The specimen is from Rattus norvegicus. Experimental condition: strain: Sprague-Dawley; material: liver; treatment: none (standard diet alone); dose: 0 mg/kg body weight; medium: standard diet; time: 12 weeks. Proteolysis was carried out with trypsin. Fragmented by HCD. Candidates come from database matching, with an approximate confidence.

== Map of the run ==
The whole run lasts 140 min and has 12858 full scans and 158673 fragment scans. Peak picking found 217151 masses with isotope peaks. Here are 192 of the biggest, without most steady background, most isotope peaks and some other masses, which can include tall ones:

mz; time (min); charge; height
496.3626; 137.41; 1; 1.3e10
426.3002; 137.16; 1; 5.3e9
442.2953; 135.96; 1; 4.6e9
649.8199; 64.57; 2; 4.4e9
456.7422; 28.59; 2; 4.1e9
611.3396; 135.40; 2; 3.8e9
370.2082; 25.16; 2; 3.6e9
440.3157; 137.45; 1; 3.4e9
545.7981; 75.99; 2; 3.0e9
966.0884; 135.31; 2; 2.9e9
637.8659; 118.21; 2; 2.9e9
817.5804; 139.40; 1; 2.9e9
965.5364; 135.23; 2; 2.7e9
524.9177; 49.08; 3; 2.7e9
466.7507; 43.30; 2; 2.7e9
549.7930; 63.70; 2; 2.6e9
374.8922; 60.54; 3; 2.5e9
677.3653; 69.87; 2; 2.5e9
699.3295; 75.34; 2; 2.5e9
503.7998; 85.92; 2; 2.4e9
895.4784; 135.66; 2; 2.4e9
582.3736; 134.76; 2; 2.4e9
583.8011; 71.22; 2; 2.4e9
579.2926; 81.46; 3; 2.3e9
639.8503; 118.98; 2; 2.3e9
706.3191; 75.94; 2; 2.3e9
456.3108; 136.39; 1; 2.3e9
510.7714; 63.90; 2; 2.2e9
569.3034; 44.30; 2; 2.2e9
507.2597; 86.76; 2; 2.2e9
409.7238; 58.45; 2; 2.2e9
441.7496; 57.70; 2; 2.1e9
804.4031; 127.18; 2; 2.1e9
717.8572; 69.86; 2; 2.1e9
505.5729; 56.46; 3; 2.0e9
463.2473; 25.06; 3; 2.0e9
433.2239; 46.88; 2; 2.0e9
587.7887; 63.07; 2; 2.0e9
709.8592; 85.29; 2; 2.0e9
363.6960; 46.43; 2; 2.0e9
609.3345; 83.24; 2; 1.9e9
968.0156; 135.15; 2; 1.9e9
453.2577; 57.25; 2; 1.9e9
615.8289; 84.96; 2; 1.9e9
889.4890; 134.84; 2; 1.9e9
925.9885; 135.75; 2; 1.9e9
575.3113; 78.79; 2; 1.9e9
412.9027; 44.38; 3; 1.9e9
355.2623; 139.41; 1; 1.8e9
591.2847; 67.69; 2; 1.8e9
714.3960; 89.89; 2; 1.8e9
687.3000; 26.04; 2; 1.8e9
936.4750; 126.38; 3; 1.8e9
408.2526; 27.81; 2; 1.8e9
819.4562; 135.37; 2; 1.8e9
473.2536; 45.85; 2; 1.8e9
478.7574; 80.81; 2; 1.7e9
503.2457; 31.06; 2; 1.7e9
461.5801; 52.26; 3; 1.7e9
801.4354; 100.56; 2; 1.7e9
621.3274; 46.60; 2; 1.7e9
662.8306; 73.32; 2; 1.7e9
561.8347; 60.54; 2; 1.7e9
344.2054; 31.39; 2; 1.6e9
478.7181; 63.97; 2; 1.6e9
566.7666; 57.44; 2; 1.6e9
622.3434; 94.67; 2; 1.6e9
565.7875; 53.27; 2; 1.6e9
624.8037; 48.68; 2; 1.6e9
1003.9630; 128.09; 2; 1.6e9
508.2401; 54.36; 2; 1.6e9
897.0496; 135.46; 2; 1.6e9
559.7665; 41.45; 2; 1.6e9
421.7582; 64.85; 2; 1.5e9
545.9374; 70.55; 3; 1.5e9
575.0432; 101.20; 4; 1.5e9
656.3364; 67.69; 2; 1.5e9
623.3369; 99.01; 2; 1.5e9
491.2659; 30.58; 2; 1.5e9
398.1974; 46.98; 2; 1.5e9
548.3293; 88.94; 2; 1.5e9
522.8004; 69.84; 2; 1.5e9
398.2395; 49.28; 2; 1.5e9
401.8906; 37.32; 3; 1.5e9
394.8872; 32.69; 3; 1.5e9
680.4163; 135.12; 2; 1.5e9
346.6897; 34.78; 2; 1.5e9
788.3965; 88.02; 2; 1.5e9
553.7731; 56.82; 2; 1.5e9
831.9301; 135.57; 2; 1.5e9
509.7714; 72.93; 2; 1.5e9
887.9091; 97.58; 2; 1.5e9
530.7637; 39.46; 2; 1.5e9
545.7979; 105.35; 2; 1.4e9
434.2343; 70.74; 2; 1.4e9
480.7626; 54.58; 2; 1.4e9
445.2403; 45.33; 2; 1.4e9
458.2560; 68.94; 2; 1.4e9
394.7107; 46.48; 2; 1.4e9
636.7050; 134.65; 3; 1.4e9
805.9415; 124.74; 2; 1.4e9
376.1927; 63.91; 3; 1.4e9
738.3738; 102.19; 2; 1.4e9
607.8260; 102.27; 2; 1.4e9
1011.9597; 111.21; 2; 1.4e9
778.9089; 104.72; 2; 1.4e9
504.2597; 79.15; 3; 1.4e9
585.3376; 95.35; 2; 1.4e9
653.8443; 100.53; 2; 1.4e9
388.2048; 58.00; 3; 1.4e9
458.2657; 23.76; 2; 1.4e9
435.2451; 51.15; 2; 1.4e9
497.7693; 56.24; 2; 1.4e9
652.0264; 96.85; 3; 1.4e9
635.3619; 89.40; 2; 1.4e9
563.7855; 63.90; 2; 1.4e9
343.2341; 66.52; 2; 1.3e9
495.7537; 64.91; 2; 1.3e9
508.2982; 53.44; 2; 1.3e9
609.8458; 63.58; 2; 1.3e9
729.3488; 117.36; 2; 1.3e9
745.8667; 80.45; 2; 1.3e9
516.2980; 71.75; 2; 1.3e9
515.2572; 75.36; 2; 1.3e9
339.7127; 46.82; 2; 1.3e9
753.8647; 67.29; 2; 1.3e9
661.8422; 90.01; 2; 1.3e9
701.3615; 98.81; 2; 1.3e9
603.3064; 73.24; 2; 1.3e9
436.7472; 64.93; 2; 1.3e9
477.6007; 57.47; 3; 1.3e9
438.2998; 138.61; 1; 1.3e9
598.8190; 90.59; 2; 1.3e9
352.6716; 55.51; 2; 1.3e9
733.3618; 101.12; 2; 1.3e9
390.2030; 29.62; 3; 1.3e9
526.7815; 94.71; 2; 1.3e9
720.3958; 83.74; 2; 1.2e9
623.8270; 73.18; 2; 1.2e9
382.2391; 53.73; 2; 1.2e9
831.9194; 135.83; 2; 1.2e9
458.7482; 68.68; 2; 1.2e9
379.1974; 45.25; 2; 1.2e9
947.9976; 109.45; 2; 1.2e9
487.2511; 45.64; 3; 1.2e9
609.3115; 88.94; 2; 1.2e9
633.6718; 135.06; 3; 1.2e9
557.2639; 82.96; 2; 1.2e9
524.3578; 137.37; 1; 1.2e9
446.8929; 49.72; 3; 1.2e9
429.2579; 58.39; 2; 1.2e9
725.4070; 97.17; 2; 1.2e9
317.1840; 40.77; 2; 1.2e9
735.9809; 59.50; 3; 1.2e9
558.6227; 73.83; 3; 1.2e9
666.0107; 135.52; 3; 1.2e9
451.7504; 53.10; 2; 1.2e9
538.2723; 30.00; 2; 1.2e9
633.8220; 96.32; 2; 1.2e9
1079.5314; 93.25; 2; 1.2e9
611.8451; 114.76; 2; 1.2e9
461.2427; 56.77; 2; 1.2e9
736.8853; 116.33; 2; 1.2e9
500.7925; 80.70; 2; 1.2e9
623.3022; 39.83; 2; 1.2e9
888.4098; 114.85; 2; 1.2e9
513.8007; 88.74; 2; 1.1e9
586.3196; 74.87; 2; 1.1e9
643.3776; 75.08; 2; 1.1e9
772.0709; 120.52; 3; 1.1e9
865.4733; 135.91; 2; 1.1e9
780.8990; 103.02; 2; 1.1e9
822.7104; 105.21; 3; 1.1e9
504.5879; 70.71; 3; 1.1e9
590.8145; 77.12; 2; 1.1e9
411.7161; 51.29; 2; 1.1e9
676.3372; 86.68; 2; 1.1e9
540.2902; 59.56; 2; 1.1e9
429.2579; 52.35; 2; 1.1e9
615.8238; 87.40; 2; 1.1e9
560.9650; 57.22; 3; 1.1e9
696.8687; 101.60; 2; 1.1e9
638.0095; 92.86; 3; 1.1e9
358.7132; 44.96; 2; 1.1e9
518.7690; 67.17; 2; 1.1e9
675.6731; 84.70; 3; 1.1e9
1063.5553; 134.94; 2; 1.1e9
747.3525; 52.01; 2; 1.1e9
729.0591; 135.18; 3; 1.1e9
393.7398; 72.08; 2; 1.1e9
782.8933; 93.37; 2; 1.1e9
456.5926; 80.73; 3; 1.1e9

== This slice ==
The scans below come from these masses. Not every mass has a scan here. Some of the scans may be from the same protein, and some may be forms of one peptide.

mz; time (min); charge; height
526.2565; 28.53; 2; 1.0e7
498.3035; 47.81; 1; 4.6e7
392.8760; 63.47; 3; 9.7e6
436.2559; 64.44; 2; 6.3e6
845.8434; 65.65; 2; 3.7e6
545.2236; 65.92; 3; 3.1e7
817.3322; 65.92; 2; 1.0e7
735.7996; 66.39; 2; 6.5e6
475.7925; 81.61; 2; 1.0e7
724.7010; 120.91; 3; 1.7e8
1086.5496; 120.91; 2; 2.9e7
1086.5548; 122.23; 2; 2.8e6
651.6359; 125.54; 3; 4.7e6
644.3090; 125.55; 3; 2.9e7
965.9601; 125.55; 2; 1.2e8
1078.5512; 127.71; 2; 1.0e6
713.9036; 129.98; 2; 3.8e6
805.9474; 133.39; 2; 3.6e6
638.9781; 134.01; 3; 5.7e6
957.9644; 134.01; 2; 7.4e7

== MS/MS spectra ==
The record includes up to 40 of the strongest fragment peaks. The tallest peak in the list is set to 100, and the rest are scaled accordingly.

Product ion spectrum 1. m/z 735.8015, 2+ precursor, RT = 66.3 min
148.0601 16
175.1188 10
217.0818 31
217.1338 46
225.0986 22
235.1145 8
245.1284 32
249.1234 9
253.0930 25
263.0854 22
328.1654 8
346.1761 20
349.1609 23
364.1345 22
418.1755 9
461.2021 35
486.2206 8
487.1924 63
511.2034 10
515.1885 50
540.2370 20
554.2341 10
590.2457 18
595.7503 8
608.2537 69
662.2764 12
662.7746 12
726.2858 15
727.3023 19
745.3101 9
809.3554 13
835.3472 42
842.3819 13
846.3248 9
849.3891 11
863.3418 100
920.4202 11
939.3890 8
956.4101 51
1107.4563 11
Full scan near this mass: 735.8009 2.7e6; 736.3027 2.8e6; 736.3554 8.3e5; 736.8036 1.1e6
Call: FDDHPNHPFTDE (99%)
From: 3-alpha-hydroxysteroid dehydrogenase (Akr1c9, P23457)
Fragment matches:
148.0601 16 y1+
175.1188 10 ?
217.0818 31 int TD
217.1338 46 int PF-CO
225.0986 22 int DH-CO
235.1145 8 ?
245.1284 32 int PF
249.1234 9 int FT
253.0930 25 int DH
263.0854 22 y2+
328.1654 8 int PFT-H2O
346.1761 20 int PFT
349.1609 23 int HPN
364.1345 22 y3+
418.1755 9 ?
461.2021 35 int PFTD
486.2206 8 int HPNH
487.1924 63 a4+
511.2034 10 y4+
515.1885 50 b4+
540.2370 20 ?
554.2341 10 b9++
590.2457 18 y5-H2O+
595.7503 8 b10-H2O++
608.2537 69 y5+
662.2764 12 b11++
662.7746 12 b11++ isotope
726.2858 15 b6+
727.3023 19 y6-H2O+
745.3101 9 y6+
809.3554 13 ?
835.3472 42 a7+
842.3819 13 ?
846.3248 9 b7-NH3+
849.3891 11 ?
863.3418 100 b7+
920.4202 11 ?
939.3890 8 y8-NH3+
956.4101 51 y8+
1107.4563 11 b9+

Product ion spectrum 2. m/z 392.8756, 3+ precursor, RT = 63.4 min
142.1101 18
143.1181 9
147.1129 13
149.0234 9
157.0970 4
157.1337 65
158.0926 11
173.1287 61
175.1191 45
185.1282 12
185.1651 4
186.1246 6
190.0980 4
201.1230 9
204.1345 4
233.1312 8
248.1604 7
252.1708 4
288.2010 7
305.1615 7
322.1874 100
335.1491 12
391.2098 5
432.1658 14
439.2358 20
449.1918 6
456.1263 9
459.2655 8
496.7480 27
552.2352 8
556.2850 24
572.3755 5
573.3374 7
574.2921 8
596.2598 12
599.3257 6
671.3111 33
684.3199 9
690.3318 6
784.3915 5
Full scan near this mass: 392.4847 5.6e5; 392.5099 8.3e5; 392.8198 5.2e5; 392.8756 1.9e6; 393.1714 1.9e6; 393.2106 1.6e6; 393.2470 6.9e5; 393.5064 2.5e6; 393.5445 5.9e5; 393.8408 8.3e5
Call: ALDGLNRN[Deamidated]FR (75%); else something unlisted (25%)
From: 3-alpha-hydroxysteroid dehydrogenase (Akr1c9, P23457), if the peptide is right
Fragment matches:
142.1101 18 ?
143.1181 9 ?
147.1129 13 ?
149.0234 9 ?
157.0970 4 ?
157.1337 65 a2+
158.0926 11 y1-NH3+
173.1287 61 ?
175.1191 45 y1+
185.1282 12 b2+
185.1651 4 ?
186.1246 6 ?
190.0980 4 ?
201.1230 9 ?
204.1345 4 ?
233.1312 8 ?
248.1604 7 ?
252.1708 4 ?
288.2010 7 ?
305.1615 7 y2-NH3+
322.1874 100 y2+
335.1491 12 ?
391.2098 5 ?
432.1658 14 ?
439.2358 20 y7++
449.1918 6 ?
456.1263 9 ?
459.2655 8 ?
496.7480 27 y8++
552.2352 8 ?
556.2850 24 ?
572.3755 5 ?
573.3374 7 ?
574.2921 8 ?
596.2598 12 ?
599.3257 6 ?
671.3111 33 ?
684.3199 9 ?
690.3318 6 y5-NH3+
784.3915 5 ?

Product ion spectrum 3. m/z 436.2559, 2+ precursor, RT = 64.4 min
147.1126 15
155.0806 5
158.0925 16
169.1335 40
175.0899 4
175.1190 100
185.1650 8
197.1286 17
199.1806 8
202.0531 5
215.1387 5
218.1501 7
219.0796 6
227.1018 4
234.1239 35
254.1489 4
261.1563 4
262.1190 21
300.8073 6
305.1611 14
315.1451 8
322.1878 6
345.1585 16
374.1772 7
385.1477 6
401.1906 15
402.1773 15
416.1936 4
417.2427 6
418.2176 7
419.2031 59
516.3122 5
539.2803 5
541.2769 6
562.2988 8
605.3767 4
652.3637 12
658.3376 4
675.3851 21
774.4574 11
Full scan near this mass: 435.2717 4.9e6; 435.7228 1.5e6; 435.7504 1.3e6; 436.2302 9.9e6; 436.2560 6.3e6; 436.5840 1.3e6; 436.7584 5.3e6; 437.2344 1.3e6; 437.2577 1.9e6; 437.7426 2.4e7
Call: PVLC[Carbamidomethyl]AIAK (99%)
From: 3-alpha-hydroxysteroid dehydrogenase (Akr1c9, P23457)
Fragment matches:
147.1126 15 y1+
155.0806 5 ?
158.0925 16 ?
169.1335 40 a2+
175.0899 4 ?
175.1190 100 ?
185.1650 8 ?
197.1286 17 b2+
199.1806 8 ?
202.0531 5 ?
215.1387 5 ?
218.1501 7 y2+
219.0796 6 ?
227.1018 4 ?
234.1239 35 ?
254.1489 4 ?
261.1563 4 ?
262.1190 21 ?
300.8073 6 ?
305.1611 14 ?
315.1451 8 ?
322.1878 6 ?
345.1585 16 int LC[Carbamidomethyl]A
374.1772 7 ?
385.1477 6 ?
401.1906 15 ?
402.1773 15 ?
416.1936 4 int C[Carbamidomethyl]AIA
417.2427 6 ?
418.2176 7 ?
419.2031 59 ?
516.3122 5 ?
539.2803 5 ?
541.2769 6 b5+
562.2988 8 y5+
605.3767 4 ?
652.3637 12 ?
658.3376 4 ?
675.3851 21 y6+
774.4574 11 y7+

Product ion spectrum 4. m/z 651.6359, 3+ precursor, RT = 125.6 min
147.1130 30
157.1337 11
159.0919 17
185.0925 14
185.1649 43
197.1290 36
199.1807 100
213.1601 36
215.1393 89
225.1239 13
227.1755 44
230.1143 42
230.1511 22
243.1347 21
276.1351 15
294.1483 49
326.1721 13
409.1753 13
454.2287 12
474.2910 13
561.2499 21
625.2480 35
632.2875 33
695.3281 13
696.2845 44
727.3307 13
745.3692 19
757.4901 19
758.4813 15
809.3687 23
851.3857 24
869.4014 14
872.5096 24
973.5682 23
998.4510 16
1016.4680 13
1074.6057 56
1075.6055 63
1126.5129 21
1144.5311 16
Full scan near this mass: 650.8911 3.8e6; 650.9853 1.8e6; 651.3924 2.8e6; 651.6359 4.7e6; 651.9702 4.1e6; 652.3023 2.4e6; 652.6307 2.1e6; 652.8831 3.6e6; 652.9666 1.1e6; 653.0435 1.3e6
Call: ELTQVFEFQLASEDM[Oxidation]K plus a sodium ion in place of a proton (+21.982 Da), site not determined (90%)
From: 3-alpha-hydroxysteroid dehydrogenase (Akr1c9, P23457)
Fragment matches:
147.1130 30 y1+
157.1337 11 ?
159.0919 17 ?
185.0925 14 ?
185.1649 43 ?
197.1290 36 ?
199.1807 100 ?
213.1601 36 ?
215.1393 89 a2+
225.1239 13 b2-H2O+
227.1755 44 ?
230.1143 42 ?
230.1511 22 y2-CH4SO+
243.1347 21 b2+
276.1351 15 y2-H2O+
294.1483 49 y2+
326.1721 13 b3-H2O+
409.1753 13 y3+
454.2287 12 b4-H2O+
474.2910 13 ?
561.2499 21 y5-CH4SO+
625.2480 35 y5+
632.2875 33 y6-CH4SO+
695.3281 13 ?
696.2845 44 y6+
727.3307 13 ?
745.3692 19 y7-CH4SO+
757.4901 19 ?
758.4813 15 ?
809.3687 23 y7+
851.3857 24 b7-H2O+
869.4014 14 b7+
872.5096 24 ?
973.5682 23 ?
998.4510 16 b8-H2O+
1016.4680 13 b8+
1074.6057 56 ?
1075.6055 63 ?
1126.5129 21 b9-H2O+
1144.5311 16 b9+

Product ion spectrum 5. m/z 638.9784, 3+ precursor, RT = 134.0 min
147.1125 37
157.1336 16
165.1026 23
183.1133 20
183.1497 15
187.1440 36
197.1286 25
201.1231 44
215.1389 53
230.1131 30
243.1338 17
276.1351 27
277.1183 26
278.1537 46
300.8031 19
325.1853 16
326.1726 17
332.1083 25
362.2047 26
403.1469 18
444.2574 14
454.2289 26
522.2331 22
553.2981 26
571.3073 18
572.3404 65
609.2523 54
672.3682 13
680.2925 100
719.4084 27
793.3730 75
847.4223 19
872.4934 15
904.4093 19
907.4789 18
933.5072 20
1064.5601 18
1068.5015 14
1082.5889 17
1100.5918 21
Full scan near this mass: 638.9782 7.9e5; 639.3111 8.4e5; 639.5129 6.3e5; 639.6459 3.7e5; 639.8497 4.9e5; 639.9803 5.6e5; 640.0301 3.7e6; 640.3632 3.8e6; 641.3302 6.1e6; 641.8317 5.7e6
Call: ELTQVFEFQLASEDMK (99%)
From: 3-alpha-hydroxysteroid dehydrogenase (Akr1c9, P23457)
Fragment matches:
147.1125 37 y1+
157.1336 16 ?
165.1026 23 ?
183.1133 20 ?
183.1497 15 ?
187.1440 36 ?
197.1286 25 ?
201.1231 44 ?
215.1389 53 a2+
230.1131 30 int TQ
243.1338 17 b2+
276.1351 27 int FQ
277.1183 26 int FE
278.1537 46 y2+
300.8031 19 ?
325.1853 16 ?
326.1726 17 b3-H2O+
332.1083 25 int SED
362.2047 26 ?
403.1469 18 int ASED
444.2574 14 ?
454.2289 26 b4-H2O+
522.2331 22 ?
553.2981 26 b5-H2O+
571.3073 18 b5+
572.3404 65 ?
609.2523 54 y5+
672.3682 13 ?
680.2925 100 y6+
719.4084 27 ?
793.3730 75 y7+
847.4223 19 b7+
872.4934 15 ?
904.4093 19 y8-NH3+
907.4789 18 ?
933.5072 20 ?
1064.5601 18 ?
1068.5015 14 y9+
1082.5889 17 ?
1100.5918 21 ?

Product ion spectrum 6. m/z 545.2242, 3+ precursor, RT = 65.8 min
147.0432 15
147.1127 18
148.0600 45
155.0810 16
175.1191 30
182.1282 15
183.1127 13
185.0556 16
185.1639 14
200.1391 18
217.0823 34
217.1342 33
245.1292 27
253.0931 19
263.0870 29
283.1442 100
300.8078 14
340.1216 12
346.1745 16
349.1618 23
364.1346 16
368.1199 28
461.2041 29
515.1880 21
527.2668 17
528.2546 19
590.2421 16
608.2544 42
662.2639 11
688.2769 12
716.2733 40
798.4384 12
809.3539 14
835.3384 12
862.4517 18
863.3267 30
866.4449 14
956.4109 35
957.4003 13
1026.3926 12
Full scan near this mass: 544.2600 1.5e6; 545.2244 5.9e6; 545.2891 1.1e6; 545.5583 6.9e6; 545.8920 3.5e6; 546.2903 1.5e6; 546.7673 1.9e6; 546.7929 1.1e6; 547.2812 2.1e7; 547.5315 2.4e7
Against scan 1, this peptide measures about 163.06 Da heavier. The peaks in common include that scan's y1+, y2+, y3+, y5+ and y8+.
Call: YFDDHPNHPFTDE (99%)
From: 3-alpha-hydroxysteroid dehydrogenase (Akr1c9, P23457)
Fragment matches:
147.0432 15 ?
147.1127 18 ?
148.0600 45 y1+
155.0810 16 ?
175.1191 30 ?
182.1282 15 ?
183.1127 13 ?
185.0556 16 ?
185.1639 14 ?
200.1391 18 ?
217.0823 34 ?
217.1342 33 ?
245.1292 27 ?
253.0931 19 ?
263.0870 29 y2+
283.1442 100 a2+
300.8078 14 ?
340.1216 12 ?
346.1745 16 int PFT
349.1618 23 int HPN
364.1346 16 y3+
368.1199 28 int DDH
461.2041 29 int PFTD
515.1880 21 int FDDH
527.2668 17 ?
528.2546 19 ?
590.2421 16 y5-H2O+
608.2544 42 y5+
662.2639 11 y11++
688.2769 12 ?
716.2733 40 ?
798.4384 12 ?
809.3539 14 ?
835.3384 12 ?
862.4517 18 ?
863.3267 30 ?
866.4449 14 ?
956.4109 35 y8+
957.4003 13 ?
1026.3926 12 ?

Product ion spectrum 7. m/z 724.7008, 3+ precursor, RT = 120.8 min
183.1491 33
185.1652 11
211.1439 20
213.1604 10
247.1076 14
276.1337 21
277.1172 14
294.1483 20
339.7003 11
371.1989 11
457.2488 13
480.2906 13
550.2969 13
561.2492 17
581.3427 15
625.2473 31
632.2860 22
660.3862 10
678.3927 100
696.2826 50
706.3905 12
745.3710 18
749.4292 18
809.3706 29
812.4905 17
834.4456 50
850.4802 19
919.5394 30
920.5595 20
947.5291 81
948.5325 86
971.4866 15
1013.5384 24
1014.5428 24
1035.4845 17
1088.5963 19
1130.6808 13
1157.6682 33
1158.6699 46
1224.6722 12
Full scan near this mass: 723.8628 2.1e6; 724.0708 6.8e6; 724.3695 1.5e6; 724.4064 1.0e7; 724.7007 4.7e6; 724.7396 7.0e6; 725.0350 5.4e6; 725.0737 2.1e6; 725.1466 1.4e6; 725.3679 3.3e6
Relative to scan 4, this peptide measures about 219.19 Da heavier. Recurring here: that scan's y2+, y5+, y6+ and y7+. Moved by the same mass: scan 4's b7+ to 1088.5963 (b9+ here).
Call: IKELTQVFEFQLASEDM[Oxidation]K (90%)
From: 3-alpha-hydroxysteroid dehydrogenase (Akr1c9, P23457)
Fragment matches:
183.1491 33 ?
185.1652 11 ?
211.1439 20 ?
213.1604 10 ?
247.1076 14 ?
276.1337 21 ?
277.1172 14 y2-NH3+
294.1483 20 y2+
339.7003 11 ?
371.1989 11 ?
457.2488 13 ?
480.2906 13 b8++
550.2969 13 ?
561.2492 17 y5-CH4SO+
581.3427 15 ?
625.2473 31 y5+
632.2860 22 y6-CH4SO+
660.3862 10 ?
678.3927 100 ?
696.2826 50 y6+
706.3905 12 ?
745.3710 18 y7-CH4SO+
749.4292 18 ?
809.3706 29 y7+
812.4905 17 b7+
834.4456 50 ?
850.4802 19 ?
919.5394 30 ?
920.5595 20 ?
947.5291 81 ?
948.5325 86 ?
971.4866 15 ?
1013.5384 24 ?
1014.5428 24 ?
1035.4845 17 ?
1088.5963 19 b9+
1130.6808 13 ?
1157.6682 33 ?
1158.6699 46 ?
1224.6722 12 ?

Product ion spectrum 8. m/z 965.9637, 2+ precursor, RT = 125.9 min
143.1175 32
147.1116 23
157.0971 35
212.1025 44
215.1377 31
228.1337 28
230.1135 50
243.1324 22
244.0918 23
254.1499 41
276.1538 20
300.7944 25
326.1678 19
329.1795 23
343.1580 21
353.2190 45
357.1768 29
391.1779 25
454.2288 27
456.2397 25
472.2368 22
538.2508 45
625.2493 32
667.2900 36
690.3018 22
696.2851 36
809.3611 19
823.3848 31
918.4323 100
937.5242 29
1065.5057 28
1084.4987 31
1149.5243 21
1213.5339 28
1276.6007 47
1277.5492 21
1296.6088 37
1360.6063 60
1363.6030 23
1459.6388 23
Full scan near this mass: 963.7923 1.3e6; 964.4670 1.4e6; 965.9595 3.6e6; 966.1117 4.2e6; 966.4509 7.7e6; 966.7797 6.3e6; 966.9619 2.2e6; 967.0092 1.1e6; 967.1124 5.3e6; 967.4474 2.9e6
Compared with scan 5, this peptide measures about 16.00 Da heavier. Recurring here: scan 5's b2+ and y1+. Moved by the same mass: that scan's y5+ to 625.2493, y6+ to 696.2851, y7+ to 809.3611, y9+ to 1084.4987.
Call: ELTQVFEFQLASEDM[Oxidation]K (99%)
From: 3-alpha-hydroxysteroid dehydrogenase (Akr1c9, P23457)
Fragment matches:
143.1175 32 ?
147.1116 23 y1+
157.0971 35 ?
212.1025 44 ?
215.1377 31 a2+
228.1337 28 ?
230.1135 50 ?
243.1324 22 b2+
244.0918 23 ?
254.1499 41 ?
276.1538 20 ?
300.7944 25 ?
326.1678 19 b3-H2O+
329.1795 23 int TQV
343.1580 21 ?
353.2190 45 ?
357.1768 29 ?
391.1779 25 ?
454.2288 27 b4-H2O+
456.2397 25 ?
472.2368 22 b4+
538.2508 45 ?
625.2493 32 y5+
667.2900 36 ?
690.3018 22 ?
696.2851 36 y6+
809.3611 19 y7+
823.3848 31 ?
918.4323 100 ?
937.5242 29 ?
1065.5057 28 ?
1084.4987 31 y9+
1149.5243 21 ?
1213.5339 28 y10+
1276.6007 47 ?
1277.5492 21 ?
1296.6088 37 y11-CH4SO+
1360.6063 60 y11+
1363.6030 23 ?
1459.6388 23 ?

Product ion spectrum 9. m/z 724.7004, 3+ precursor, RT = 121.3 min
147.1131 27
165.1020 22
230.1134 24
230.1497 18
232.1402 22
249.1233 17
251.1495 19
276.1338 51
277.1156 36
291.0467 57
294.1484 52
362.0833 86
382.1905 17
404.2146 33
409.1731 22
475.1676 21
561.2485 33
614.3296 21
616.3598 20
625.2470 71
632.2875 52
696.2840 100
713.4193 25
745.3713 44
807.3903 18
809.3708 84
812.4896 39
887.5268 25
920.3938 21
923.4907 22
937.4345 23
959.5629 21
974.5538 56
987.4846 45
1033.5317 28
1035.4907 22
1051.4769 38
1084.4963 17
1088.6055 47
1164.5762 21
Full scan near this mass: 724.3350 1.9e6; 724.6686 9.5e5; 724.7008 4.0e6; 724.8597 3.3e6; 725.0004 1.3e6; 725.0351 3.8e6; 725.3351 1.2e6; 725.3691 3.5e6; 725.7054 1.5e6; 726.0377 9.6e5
The same precursor as scan 7. Recurring here: scan 7's b7+, b9+, y2+, y5+, y6+ and y7+.
Call: IKELTQVFEFQLASEDM[Oxidation]K (99%)
From: 3-alpha-hydroxysteroid dehydrogenase (Akr1c9, P23457)
Fragment matches:
147.1131 27 y1+
165.1020 22 ?
230.1134 24 ?
230.1497 18 y2-CH4SO+
232.1402 22 ?
249.1233 17 ?
251.1495 19 ?
276.1338 51 ?
277.1156 36 ?
291.0467 57 ?
294.1484 52 y2+
362.0833 86 ?
382.1905 17 ?
404.2146 33 ?
409.1731 22 y3+
475.1676 21 ?
561.2485 33 y5-CH4SO+
614.3296 21 ?
616.3598 20 ?
625.2470 71 y5+
632.2875 52 y6-CH4SO+
696.2840 100 y6+
713.4193 25 b6+
745.3713 44 y7-CH4SO+
807.3903 18 ?
809.3708 84 y7+
812.4896 39 b7+
887.5268 25 ?
920.3938 21 y8-NH3+
923.4907 22 ?
937.4345 23 y8+
959.5629 21 b8+
974.5538 56 ?
987.4846 45 ?
1033.5317 28 ?
1035.4907 22 ?
1051.4769 38 ?
1084.4963 17 y9+
1088.6055 47 b9+
1164.5762 21 ?

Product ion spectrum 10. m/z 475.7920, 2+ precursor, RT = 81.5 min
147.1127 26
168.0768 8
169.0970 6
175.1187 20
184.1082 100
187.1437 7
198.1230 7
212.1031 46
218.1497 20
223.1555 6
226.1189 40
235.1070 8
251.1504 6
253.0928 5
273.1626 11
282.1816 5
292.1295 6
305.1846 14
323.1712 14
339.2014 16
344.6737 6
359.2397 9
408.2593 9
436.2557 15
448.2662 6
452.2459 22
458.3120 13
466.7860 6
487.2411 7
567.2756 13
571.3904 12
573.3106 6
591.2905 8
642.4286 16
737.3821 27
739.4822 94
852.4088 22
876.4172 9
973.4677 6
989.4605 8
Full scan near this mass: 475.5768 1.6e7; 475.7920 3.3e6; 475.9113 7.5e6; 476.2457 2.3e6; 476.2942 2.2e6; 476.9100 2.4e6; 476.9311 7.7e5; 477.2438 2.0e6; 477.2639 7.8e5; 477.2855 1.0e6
Call: QT[Dehydrated]PALVALR (90%)
From: 3-alpha-hydroxysteroid dehydrogenase (Akr1c9, P23457)
Fragment matches:
147.1127 26 ?
168.0768 8 ?
169.0970 6 int PA
175.1187 20 y1+
184.1082 100 a2+
187.1437 7 ?
198.1230 7 ?
212.1031 46 b2+
218.1497 20 ?
223.1555 6 ?
226.1189 40 ?
235.1070 8 ?
251.1504 6 ?
253.0928 5 ?
273.1626 11 ?
282.1816 5 int PAL
292.1295 6 b3-NH3+
305.1846 14 ?
323.1712 14 ?
339.2014 16 ?
344.6737 6 ?
359.2397 9 y3+
408.2593 9 ?
436.2557 15 ?
448.2662 6 ?
452.2459 22 ?
458.3120 13 y4+
466.7860 6 precursor-H2O++
487.2411 7 ?
567.2756 13 ?
571.3904 12 y5+
573.3106 6 ?
591.2905 8 ?
642.4286 16 y6+
737.3821 27 ?
739.4822 94 y7+
852.4088 22 ?
876.4172 9 ?
973.4677 6 ?
989.4605 8 ?

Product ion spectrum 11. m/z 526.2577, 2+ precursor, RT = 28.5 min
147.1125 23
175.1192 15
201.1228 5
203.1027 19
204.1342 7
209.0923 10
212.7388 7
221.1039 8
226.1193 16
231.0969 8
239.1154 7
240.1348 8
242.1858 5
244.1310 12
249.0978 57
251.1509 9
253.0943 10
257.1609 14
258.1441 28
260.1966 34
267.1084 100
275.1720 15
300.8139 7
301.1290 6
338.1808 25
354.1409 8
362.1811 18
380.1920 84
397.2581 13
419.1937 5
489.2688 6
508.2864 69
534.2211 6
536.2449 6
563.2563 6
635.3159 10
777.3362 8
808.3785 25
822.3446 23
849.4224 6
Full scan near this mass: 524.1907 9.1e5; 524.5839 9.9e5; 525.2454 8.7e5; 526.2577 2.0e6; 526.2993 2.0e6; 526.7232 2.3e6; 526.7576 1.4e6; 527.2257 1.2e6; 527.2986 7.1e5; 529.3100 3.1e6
Call: DKTW[Dioxidation]VDQK (90%)
From: 3-alpha-hydroxysteroid dehydrogenase (Akr1c9, P23457)
Fragment matches:
147.1125 23 y1+
175.1192 15 ?
201.1228 5 ?
203.1027 19 ?
204.1342 7 ?
209.0923 10 ?
212.7388 7 ?
221.1039 8 ?
226.1193 16 b2-H2O+
231.0969 8 ?
239.1154 7 ?
240.1348 8 ?
242.1858 5 ?
244.1310 12 b2+
249.0978 57 ?
251.1509 9 ?
253.0943 10 ?
257.1609 14 y2-H2O+
258.1441 28 y2-NH3+
260.1966 34 ?
267.1084 100 ?
275.1720 15 y2+
300.8139 7 ?
301.1290 6 ?
338.1808 25 ?
354.1409 8 ?
362.1811 18 ?
380.1920 84 ?
397.2581 13 ?
419.1937 5 ?
489.2688 6 y4+
508.2864 69 ?
534.2211 6 ?
536.2449 6 ?
563.2563 6 b4+
635.3159 10 ?
777.3362 8 b6+
808.3785 25 y6+
822.3446 23 ?
849.4224 6 ?

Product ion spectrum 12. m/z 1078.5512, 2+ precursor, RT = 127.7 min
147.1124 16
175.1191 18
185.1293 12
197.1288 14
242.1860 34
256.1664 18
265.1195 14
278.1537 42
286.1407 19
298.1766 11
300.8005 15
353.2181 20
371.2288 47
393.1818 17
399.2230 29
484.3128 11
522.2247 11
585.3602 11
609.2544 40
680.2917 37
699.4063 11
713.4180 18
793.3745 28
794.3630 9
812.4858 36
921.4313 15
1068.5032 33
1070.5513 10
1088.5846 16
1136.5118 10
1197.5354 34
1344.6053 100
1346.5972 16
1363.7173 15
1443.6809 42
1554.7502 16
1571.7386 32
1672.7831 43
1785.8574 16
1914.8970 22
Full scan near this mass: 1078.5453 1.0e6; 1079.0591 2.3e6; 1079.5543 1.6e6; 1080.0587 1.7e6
Relative to scan 9, the neutral mass is about 15.99 Da lighter. Shared peaks include that scan's b6+, b7+ and y1+. Moved by the same mass: scan 9's y2+ to 278.1537, y3+ to 393.1818, y5+ to 609.2544, y6+ to 680.2917, y7+ to 793.3745.
Call: IKELTQVFEFQLASEDMK (99%)
From: 3-alpha-hydroxysteroid dehydrogenase (Akr1c9, P23457)
Fragment matches:
147.1124 16 y1+
175.1191 18 ?
185.1293 12 int LA
197.1288 14 ?
242.1860 34 b2+
256.1664 18 ?
265.1195 14 ?
278.1537 42 y2+
286.1407 19 ?
298.1766 11 ?
300.8005 15 ?
353.2181 20 b3-H2O+
371.2288 47 b3+
393.1818 17 y3+
399.2230 29 ?
484.3128 11 b4+
522.2247 11 y4+
585.3602 11 b5+
609.2544 40 y5+
680.2917 37 y6+
699.4063 11 ?
713.4180 18 b6+
793.3745 28 y7+
794.3630 9 ?
812.4858 36 b7+
921.4313 15 y8+
1068.5032 33 y9+
1070.5513 10 ?
1088.5846 16 ?
1136.5118 10 ?
1197.5354 34 y10+
1344.6053 100 y11+
1346.5972 16 ?
1363.7173 15 b11+
1443.6809 42 y12+
1554.7502 16 ?
1571.7386 32 y13+
1672.7831 43 y14+
1785.8574 16 y15+
1914.8970 22 y16+

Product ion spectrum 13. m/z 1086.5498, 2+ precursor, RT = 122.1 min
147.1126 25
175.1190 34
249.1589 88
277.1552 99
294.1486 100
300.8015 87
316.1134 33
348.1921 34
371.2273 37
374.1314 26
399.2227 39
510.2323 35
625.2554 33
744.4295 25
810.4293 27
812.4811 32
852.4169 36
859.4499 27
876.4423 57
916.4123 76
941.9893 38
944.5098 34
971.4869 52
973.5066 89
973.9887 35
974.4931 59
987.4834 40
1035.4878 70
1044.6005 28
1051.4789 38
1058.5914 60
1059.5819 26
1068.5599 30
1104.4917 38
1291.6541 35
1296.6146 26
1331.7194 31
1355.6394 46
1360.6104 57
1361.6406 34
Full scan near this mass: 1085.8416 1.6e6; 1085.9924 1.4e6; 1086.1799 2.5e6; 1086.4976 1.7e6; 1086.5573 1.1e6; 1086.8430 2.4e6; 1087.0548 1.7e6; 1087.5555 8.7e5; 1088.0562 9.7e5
Same neutral mass as scan 7, at another charge. Recurring here: scan 7's b7+, y2+ and y5+.
Call: IKELTQVFEFQLASEDM[Oxidation]K (90%)
From: 3-alpha-hydroxysteroid dehydrogenase (Akr1c9, P23457)
Fragment matches:
147.1126 25 y1+
175.1190 34 ?
249.1589 88 ?
277.1552 99 ?
294.1486 100 y2+
300.8015 87 ?
316.1134 33 ?
348.1921 34 ?
371.2273 37 b3+
374.1314 26 ?
399.2227 39 ?
510.2323 35 ?
625.2554 33 y5+
744.4295 25 ?
810.4293 27 ?
812.4811 32 b7+
852.4169 36 ?
859.4499 27 ?
876.4423 57 ?
916.4123 76 ?
941.9893 38 ?
944.5098 34 ?
971.4869 52 ?
973.5066 89 ?
973.9887 35 ?
974.4931 59 ?
987.4834 40 ?
1035.4878 70 ?
1044.6005 28 ?
1051.4789 38 ?
1058.5914 60 ?
1059.5819 26 ?
1068.5599 30 ?
1104.4917 38 ?
1291.6541 35 ?
1296.6146 26 y11-CH4SO+
1331.7194 31 ?
1355.6394 46 ?
1360.6104 57 y11+
1361.6406 34 ?

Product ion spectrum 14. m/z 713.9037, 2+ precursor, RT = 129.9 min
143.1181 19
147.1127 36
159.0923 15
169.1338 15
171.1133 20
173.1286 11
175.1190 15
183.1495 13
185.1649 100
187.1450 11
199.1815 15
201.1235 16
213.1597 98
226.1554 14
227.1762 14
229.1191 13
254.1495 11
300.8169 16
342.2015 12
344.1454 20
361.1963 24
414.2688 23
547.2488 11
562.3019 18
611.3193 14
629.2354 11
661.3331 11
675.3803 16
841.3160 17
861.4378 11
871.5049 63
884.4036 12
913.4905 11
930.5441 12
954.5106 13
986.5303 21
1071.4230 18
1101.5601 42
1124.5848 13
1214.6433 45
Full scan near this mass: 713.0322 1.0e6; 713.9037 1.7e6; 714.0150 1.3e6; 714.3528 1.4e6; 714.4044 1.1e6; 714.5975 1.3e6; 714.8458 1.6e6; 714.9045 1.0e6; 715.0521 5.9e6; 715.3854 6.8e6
Against scan 3, the neutral mass is about 555.30 Da heavier. The peaks in common include scan 3's y1+, y5+ and y6+.
Call: VLLDDPVLC[Carbamidomethyl]AIAK (99%)
From: 3-alpha-hydroxysteroid dehydrogenase (Akr1c9, P23457)
Fragment matches:
143.1181 19 ?
147.1127 36 y1+
159.0923 15 ?
169.1338 15 ?
171.1133 20 ?
173.1286 11 ?
175.1190 15 ?
183.1495 13 ?
185.1649 100 a2+
187.1450 11 ?
199.1815 15 int LL-CO
201.1235 16 y2-NH3+
213.1597 98 b2+
226.1554 14 ?
227.1762 14 int LL
229.1191 13 int LD
254.1495 11 ?
300.8169 16 ?
342.2015 12 int LLD
344.1454 20 int LDD
361.1963 24 ?
414.2688 23 ?
547.2488 11 ?
562.3019 18 y5+
611.3193 14 ?
629.2354 11 ?
661.3331 11 ?
675.3803 16 y6+
841.3160 17 ?
861.4378 11 ?
871.5049 63 y8+
884.4036 12 ?
913.4905 11 ?
930.5441 12 ?
954.5106 13 ?
986.5303 21 y9+
1071.4230 18 ?
1101.5601 42 y10+
1124.5848 13 ?
1214.6433 45 y11+

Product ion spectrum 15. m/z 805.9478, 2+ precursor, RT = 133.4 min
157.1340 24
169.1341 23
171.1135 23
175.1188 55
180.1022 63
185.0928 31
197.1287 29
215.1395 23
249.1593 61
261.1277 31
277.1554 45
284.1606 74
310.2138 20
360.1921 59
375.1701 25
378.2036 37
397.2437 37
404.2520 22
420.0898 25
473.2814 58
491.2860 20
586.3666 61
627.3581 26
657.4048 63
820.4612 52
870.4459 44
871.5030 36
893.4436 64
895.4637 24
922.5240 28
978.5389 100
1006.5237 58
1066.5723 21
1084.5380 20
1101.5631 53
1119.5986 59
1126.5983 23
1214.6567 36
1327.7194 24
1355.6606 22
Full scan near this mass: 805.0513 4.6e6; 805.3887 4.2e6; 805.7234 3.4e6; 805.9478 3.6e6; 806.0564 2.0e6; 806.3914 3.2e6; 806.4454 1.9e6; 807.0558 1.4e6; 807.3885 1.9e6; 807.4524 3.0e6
Relative to scan 14, the neutral mass is about 184.09 Da heavier. Shared peaks include scan 14's y8+, y10+ and y11+. Shifted by that mass: that scan's b2+ to 397.2437 (b4+ here).
Call: SPVLLDDPVLC[Carbamidomethyl]AIAK (90%)
From: 3-alpha-hydroxysteroid dehydrogenase (Akr1c9, P23457)
Fragment matches:
157.1340 24 ?
169.1341 23 ?
171.1135 23 ?
175.1188 55 ?
180.1022 63 ?
185.0928 31 b2+
197.1287 29 ?
215.1395 23 ?
249.1593 61 ?
261.1277 31 ?
277.1554 45 ?
284.1606 74 b3+
310.2138 20 ?
360.1921 59 ?
375.1701 25 ?
378.2036 37 ?
397.2437 37 b4+
404.2520 22 ?
420.0898 25 ?
473.2814 58 ?
491.2860 20 ?
586.3666 61 ?
627.3581 26 ?
657.4048 63 ?
820.4612 52 ?
870.4459 44 ?
871.5030 36 y8+
893.4436 64 ?
895.4637 24 ?
922.5240 28 ?
978.5389 100 ?
1006.5237 58 ?
1066.5723 21 ?
1084.5380 20 y10-NH3+
1101.5631 53 y10+
1119.5986 59 ?
1126.5983 23 ?
1214.6567 36 y11+
1327.7194 24 y12+
1355.6606 22 ?
Probably mixed in: IYTILISEC[Carbamidomethyl]ISLGK, 2+, precursor 805.45. Ions: 277.1554 b2+, 378.2036 b3+, 404.2520 y4+, 491.2860 b4+, 893.4436 y8+, 1006.5237 y9+

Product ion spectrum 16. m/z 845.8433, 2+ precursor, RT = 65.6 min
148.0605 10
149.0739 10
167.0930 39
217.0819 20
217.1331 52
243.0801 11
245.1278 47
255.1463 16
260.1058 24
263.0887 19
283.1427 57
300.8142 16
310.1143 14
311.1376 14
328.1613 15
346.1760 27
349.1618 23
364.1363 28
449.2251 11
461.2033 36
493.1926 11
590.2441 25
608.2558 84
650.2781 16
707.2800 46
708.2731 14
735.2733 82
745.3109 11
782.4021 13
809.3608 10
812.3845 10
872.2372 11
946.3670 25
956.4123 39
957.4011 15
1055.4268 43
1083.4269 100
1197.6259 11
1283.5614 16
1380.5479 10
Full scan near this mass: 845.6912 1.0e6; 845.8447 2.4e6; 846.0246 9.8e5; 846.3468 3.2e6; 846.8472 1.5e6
Against scan 6, this peptide measures about 57.02 Da heavier. Recurring here: scan 6's y1+, y2+, y3+, y5+ and y8+.
Call: YFDDH[Carbamidomethyl]PNHPFTDE (65%); else something unlisted (35%)
From: 3-alpha-hydroxysteroid dehydrogenase (Akr1c9, P23457), if the peptide is right
Fragment matches:
148.0605 10 y1+
149.0739 10 ?
167.0930 39 ?
217.0819 20 int TD
217.1331 52 int PF-CO
243.0801 11 ?
245.1278 47 int PF
255.1463 16 ?
260.1058 24 ?
263.0887 19 y2+
283.1427 57 a2+
300.8142 16 ?
310.1143 14 int DH[Carbamidomethyl]
311.1376 14 b2+
328.1613 15 ?
346.1760 27 int PFT
349.1618 23 int PNH
364.1363 28 y3+
449.2251 11 ?
461.2033 36 int PFTD
493.1926 11 y4-H2O+
590.2441 25 y5-H2O+
608.2558 84 y5+
650.2781 16 ?
707.2800 46 a5+
708.2731 14 ?
735.2733 82 b5+
745.3109 11 y6+
782.4021 13 ?
809.3608 10 ?
812.3845 10 ?
872.2372 11 ?
946.3670 25 b7+
956.4123 39 y8+
957.4011 15 ?
1055.4268 43 a8+
1083.4269 100 b8+
1197.6259 11 ?
1283.5614 16 ?
1380.5479 10 y11+

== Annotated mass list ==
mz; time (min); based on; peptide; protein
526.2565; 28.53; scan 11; DKTW[Dioxidation]VDQK; Akr1c9
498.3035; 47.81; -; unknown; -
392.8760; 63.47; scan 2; ALDGLNRN[Deamidated]FR (uncertain); Akr1c9, if the peptide is right
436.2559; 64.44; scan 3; PVLC[Carbamidomethyl]AIAK; Akr1c9
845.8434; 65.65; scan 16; YFDDH[Carbamidomethyl]PNHPFTDE (uncertain); Akr1c9, if the peptide is right
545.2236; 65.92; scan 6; YFDDHPNHPFTDE; Akr1c9
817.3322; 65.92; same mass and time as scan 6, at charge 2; YFDDHPNHPFTDE; Akr1c9
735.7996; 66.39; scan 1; FDDHPNHPFTDE; Akr1c9
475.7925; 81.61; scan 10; QT[Dehydrated]PALVALR; Akr1c9
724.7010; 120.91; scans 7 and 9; IKELTQVFEFQLASEDM[Oxidation]K; Akr1c9
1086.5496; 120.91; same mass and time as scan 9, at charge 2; IKELTQVFEFQLASEDM[Oxidation]K; Akr1c9
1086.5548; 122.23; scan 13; IKELTQVFEFQLASEDM[Oxidation]K; Akr1c9
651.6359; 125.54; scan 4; ELTQVFEFQLASEDM[Oxidation]K, carrying a sodium ion in place of a proton (+21.982 Da) at an undetermined site; Akr1c9
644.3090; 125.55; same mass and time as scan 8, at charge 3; ELTQVFEFQLASEDM[Oxidation]K; Akr1c9
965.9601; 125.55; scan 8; ELTQVFEFQLASEDM[Oxidation]K; Akr1c9
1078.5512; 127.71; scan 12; IKELTQVFEFQLASEDMK; Akr1c9
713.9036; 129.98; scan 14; VLLDDPVLC[Carbamidomethyl]AIAK; Akr1c9
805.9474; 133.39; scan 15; SPVLLDDPVLC[Carbamidomethyl]AIAK; Akr1c9
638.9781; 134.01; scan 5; ELTQVFEFQLASEDMK; Akr1c9
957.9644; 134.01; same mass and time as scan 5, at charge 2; ELTQVFEFQLASEDMK; Akr1c9

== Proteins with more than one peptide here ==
- Scans 1, 3, 4, 5, 6, 7, 8, 9, 10, 11, 12, 13, 14 and 15: 9 peptides of 3-alpha-hydroxysteroid dehydrogenase (Akr1c9, P23457). These scans cover residues 224-246, 250-258, 277-294 and 310-322 of its 322 residues. Scans 2 and 16 may belong here too.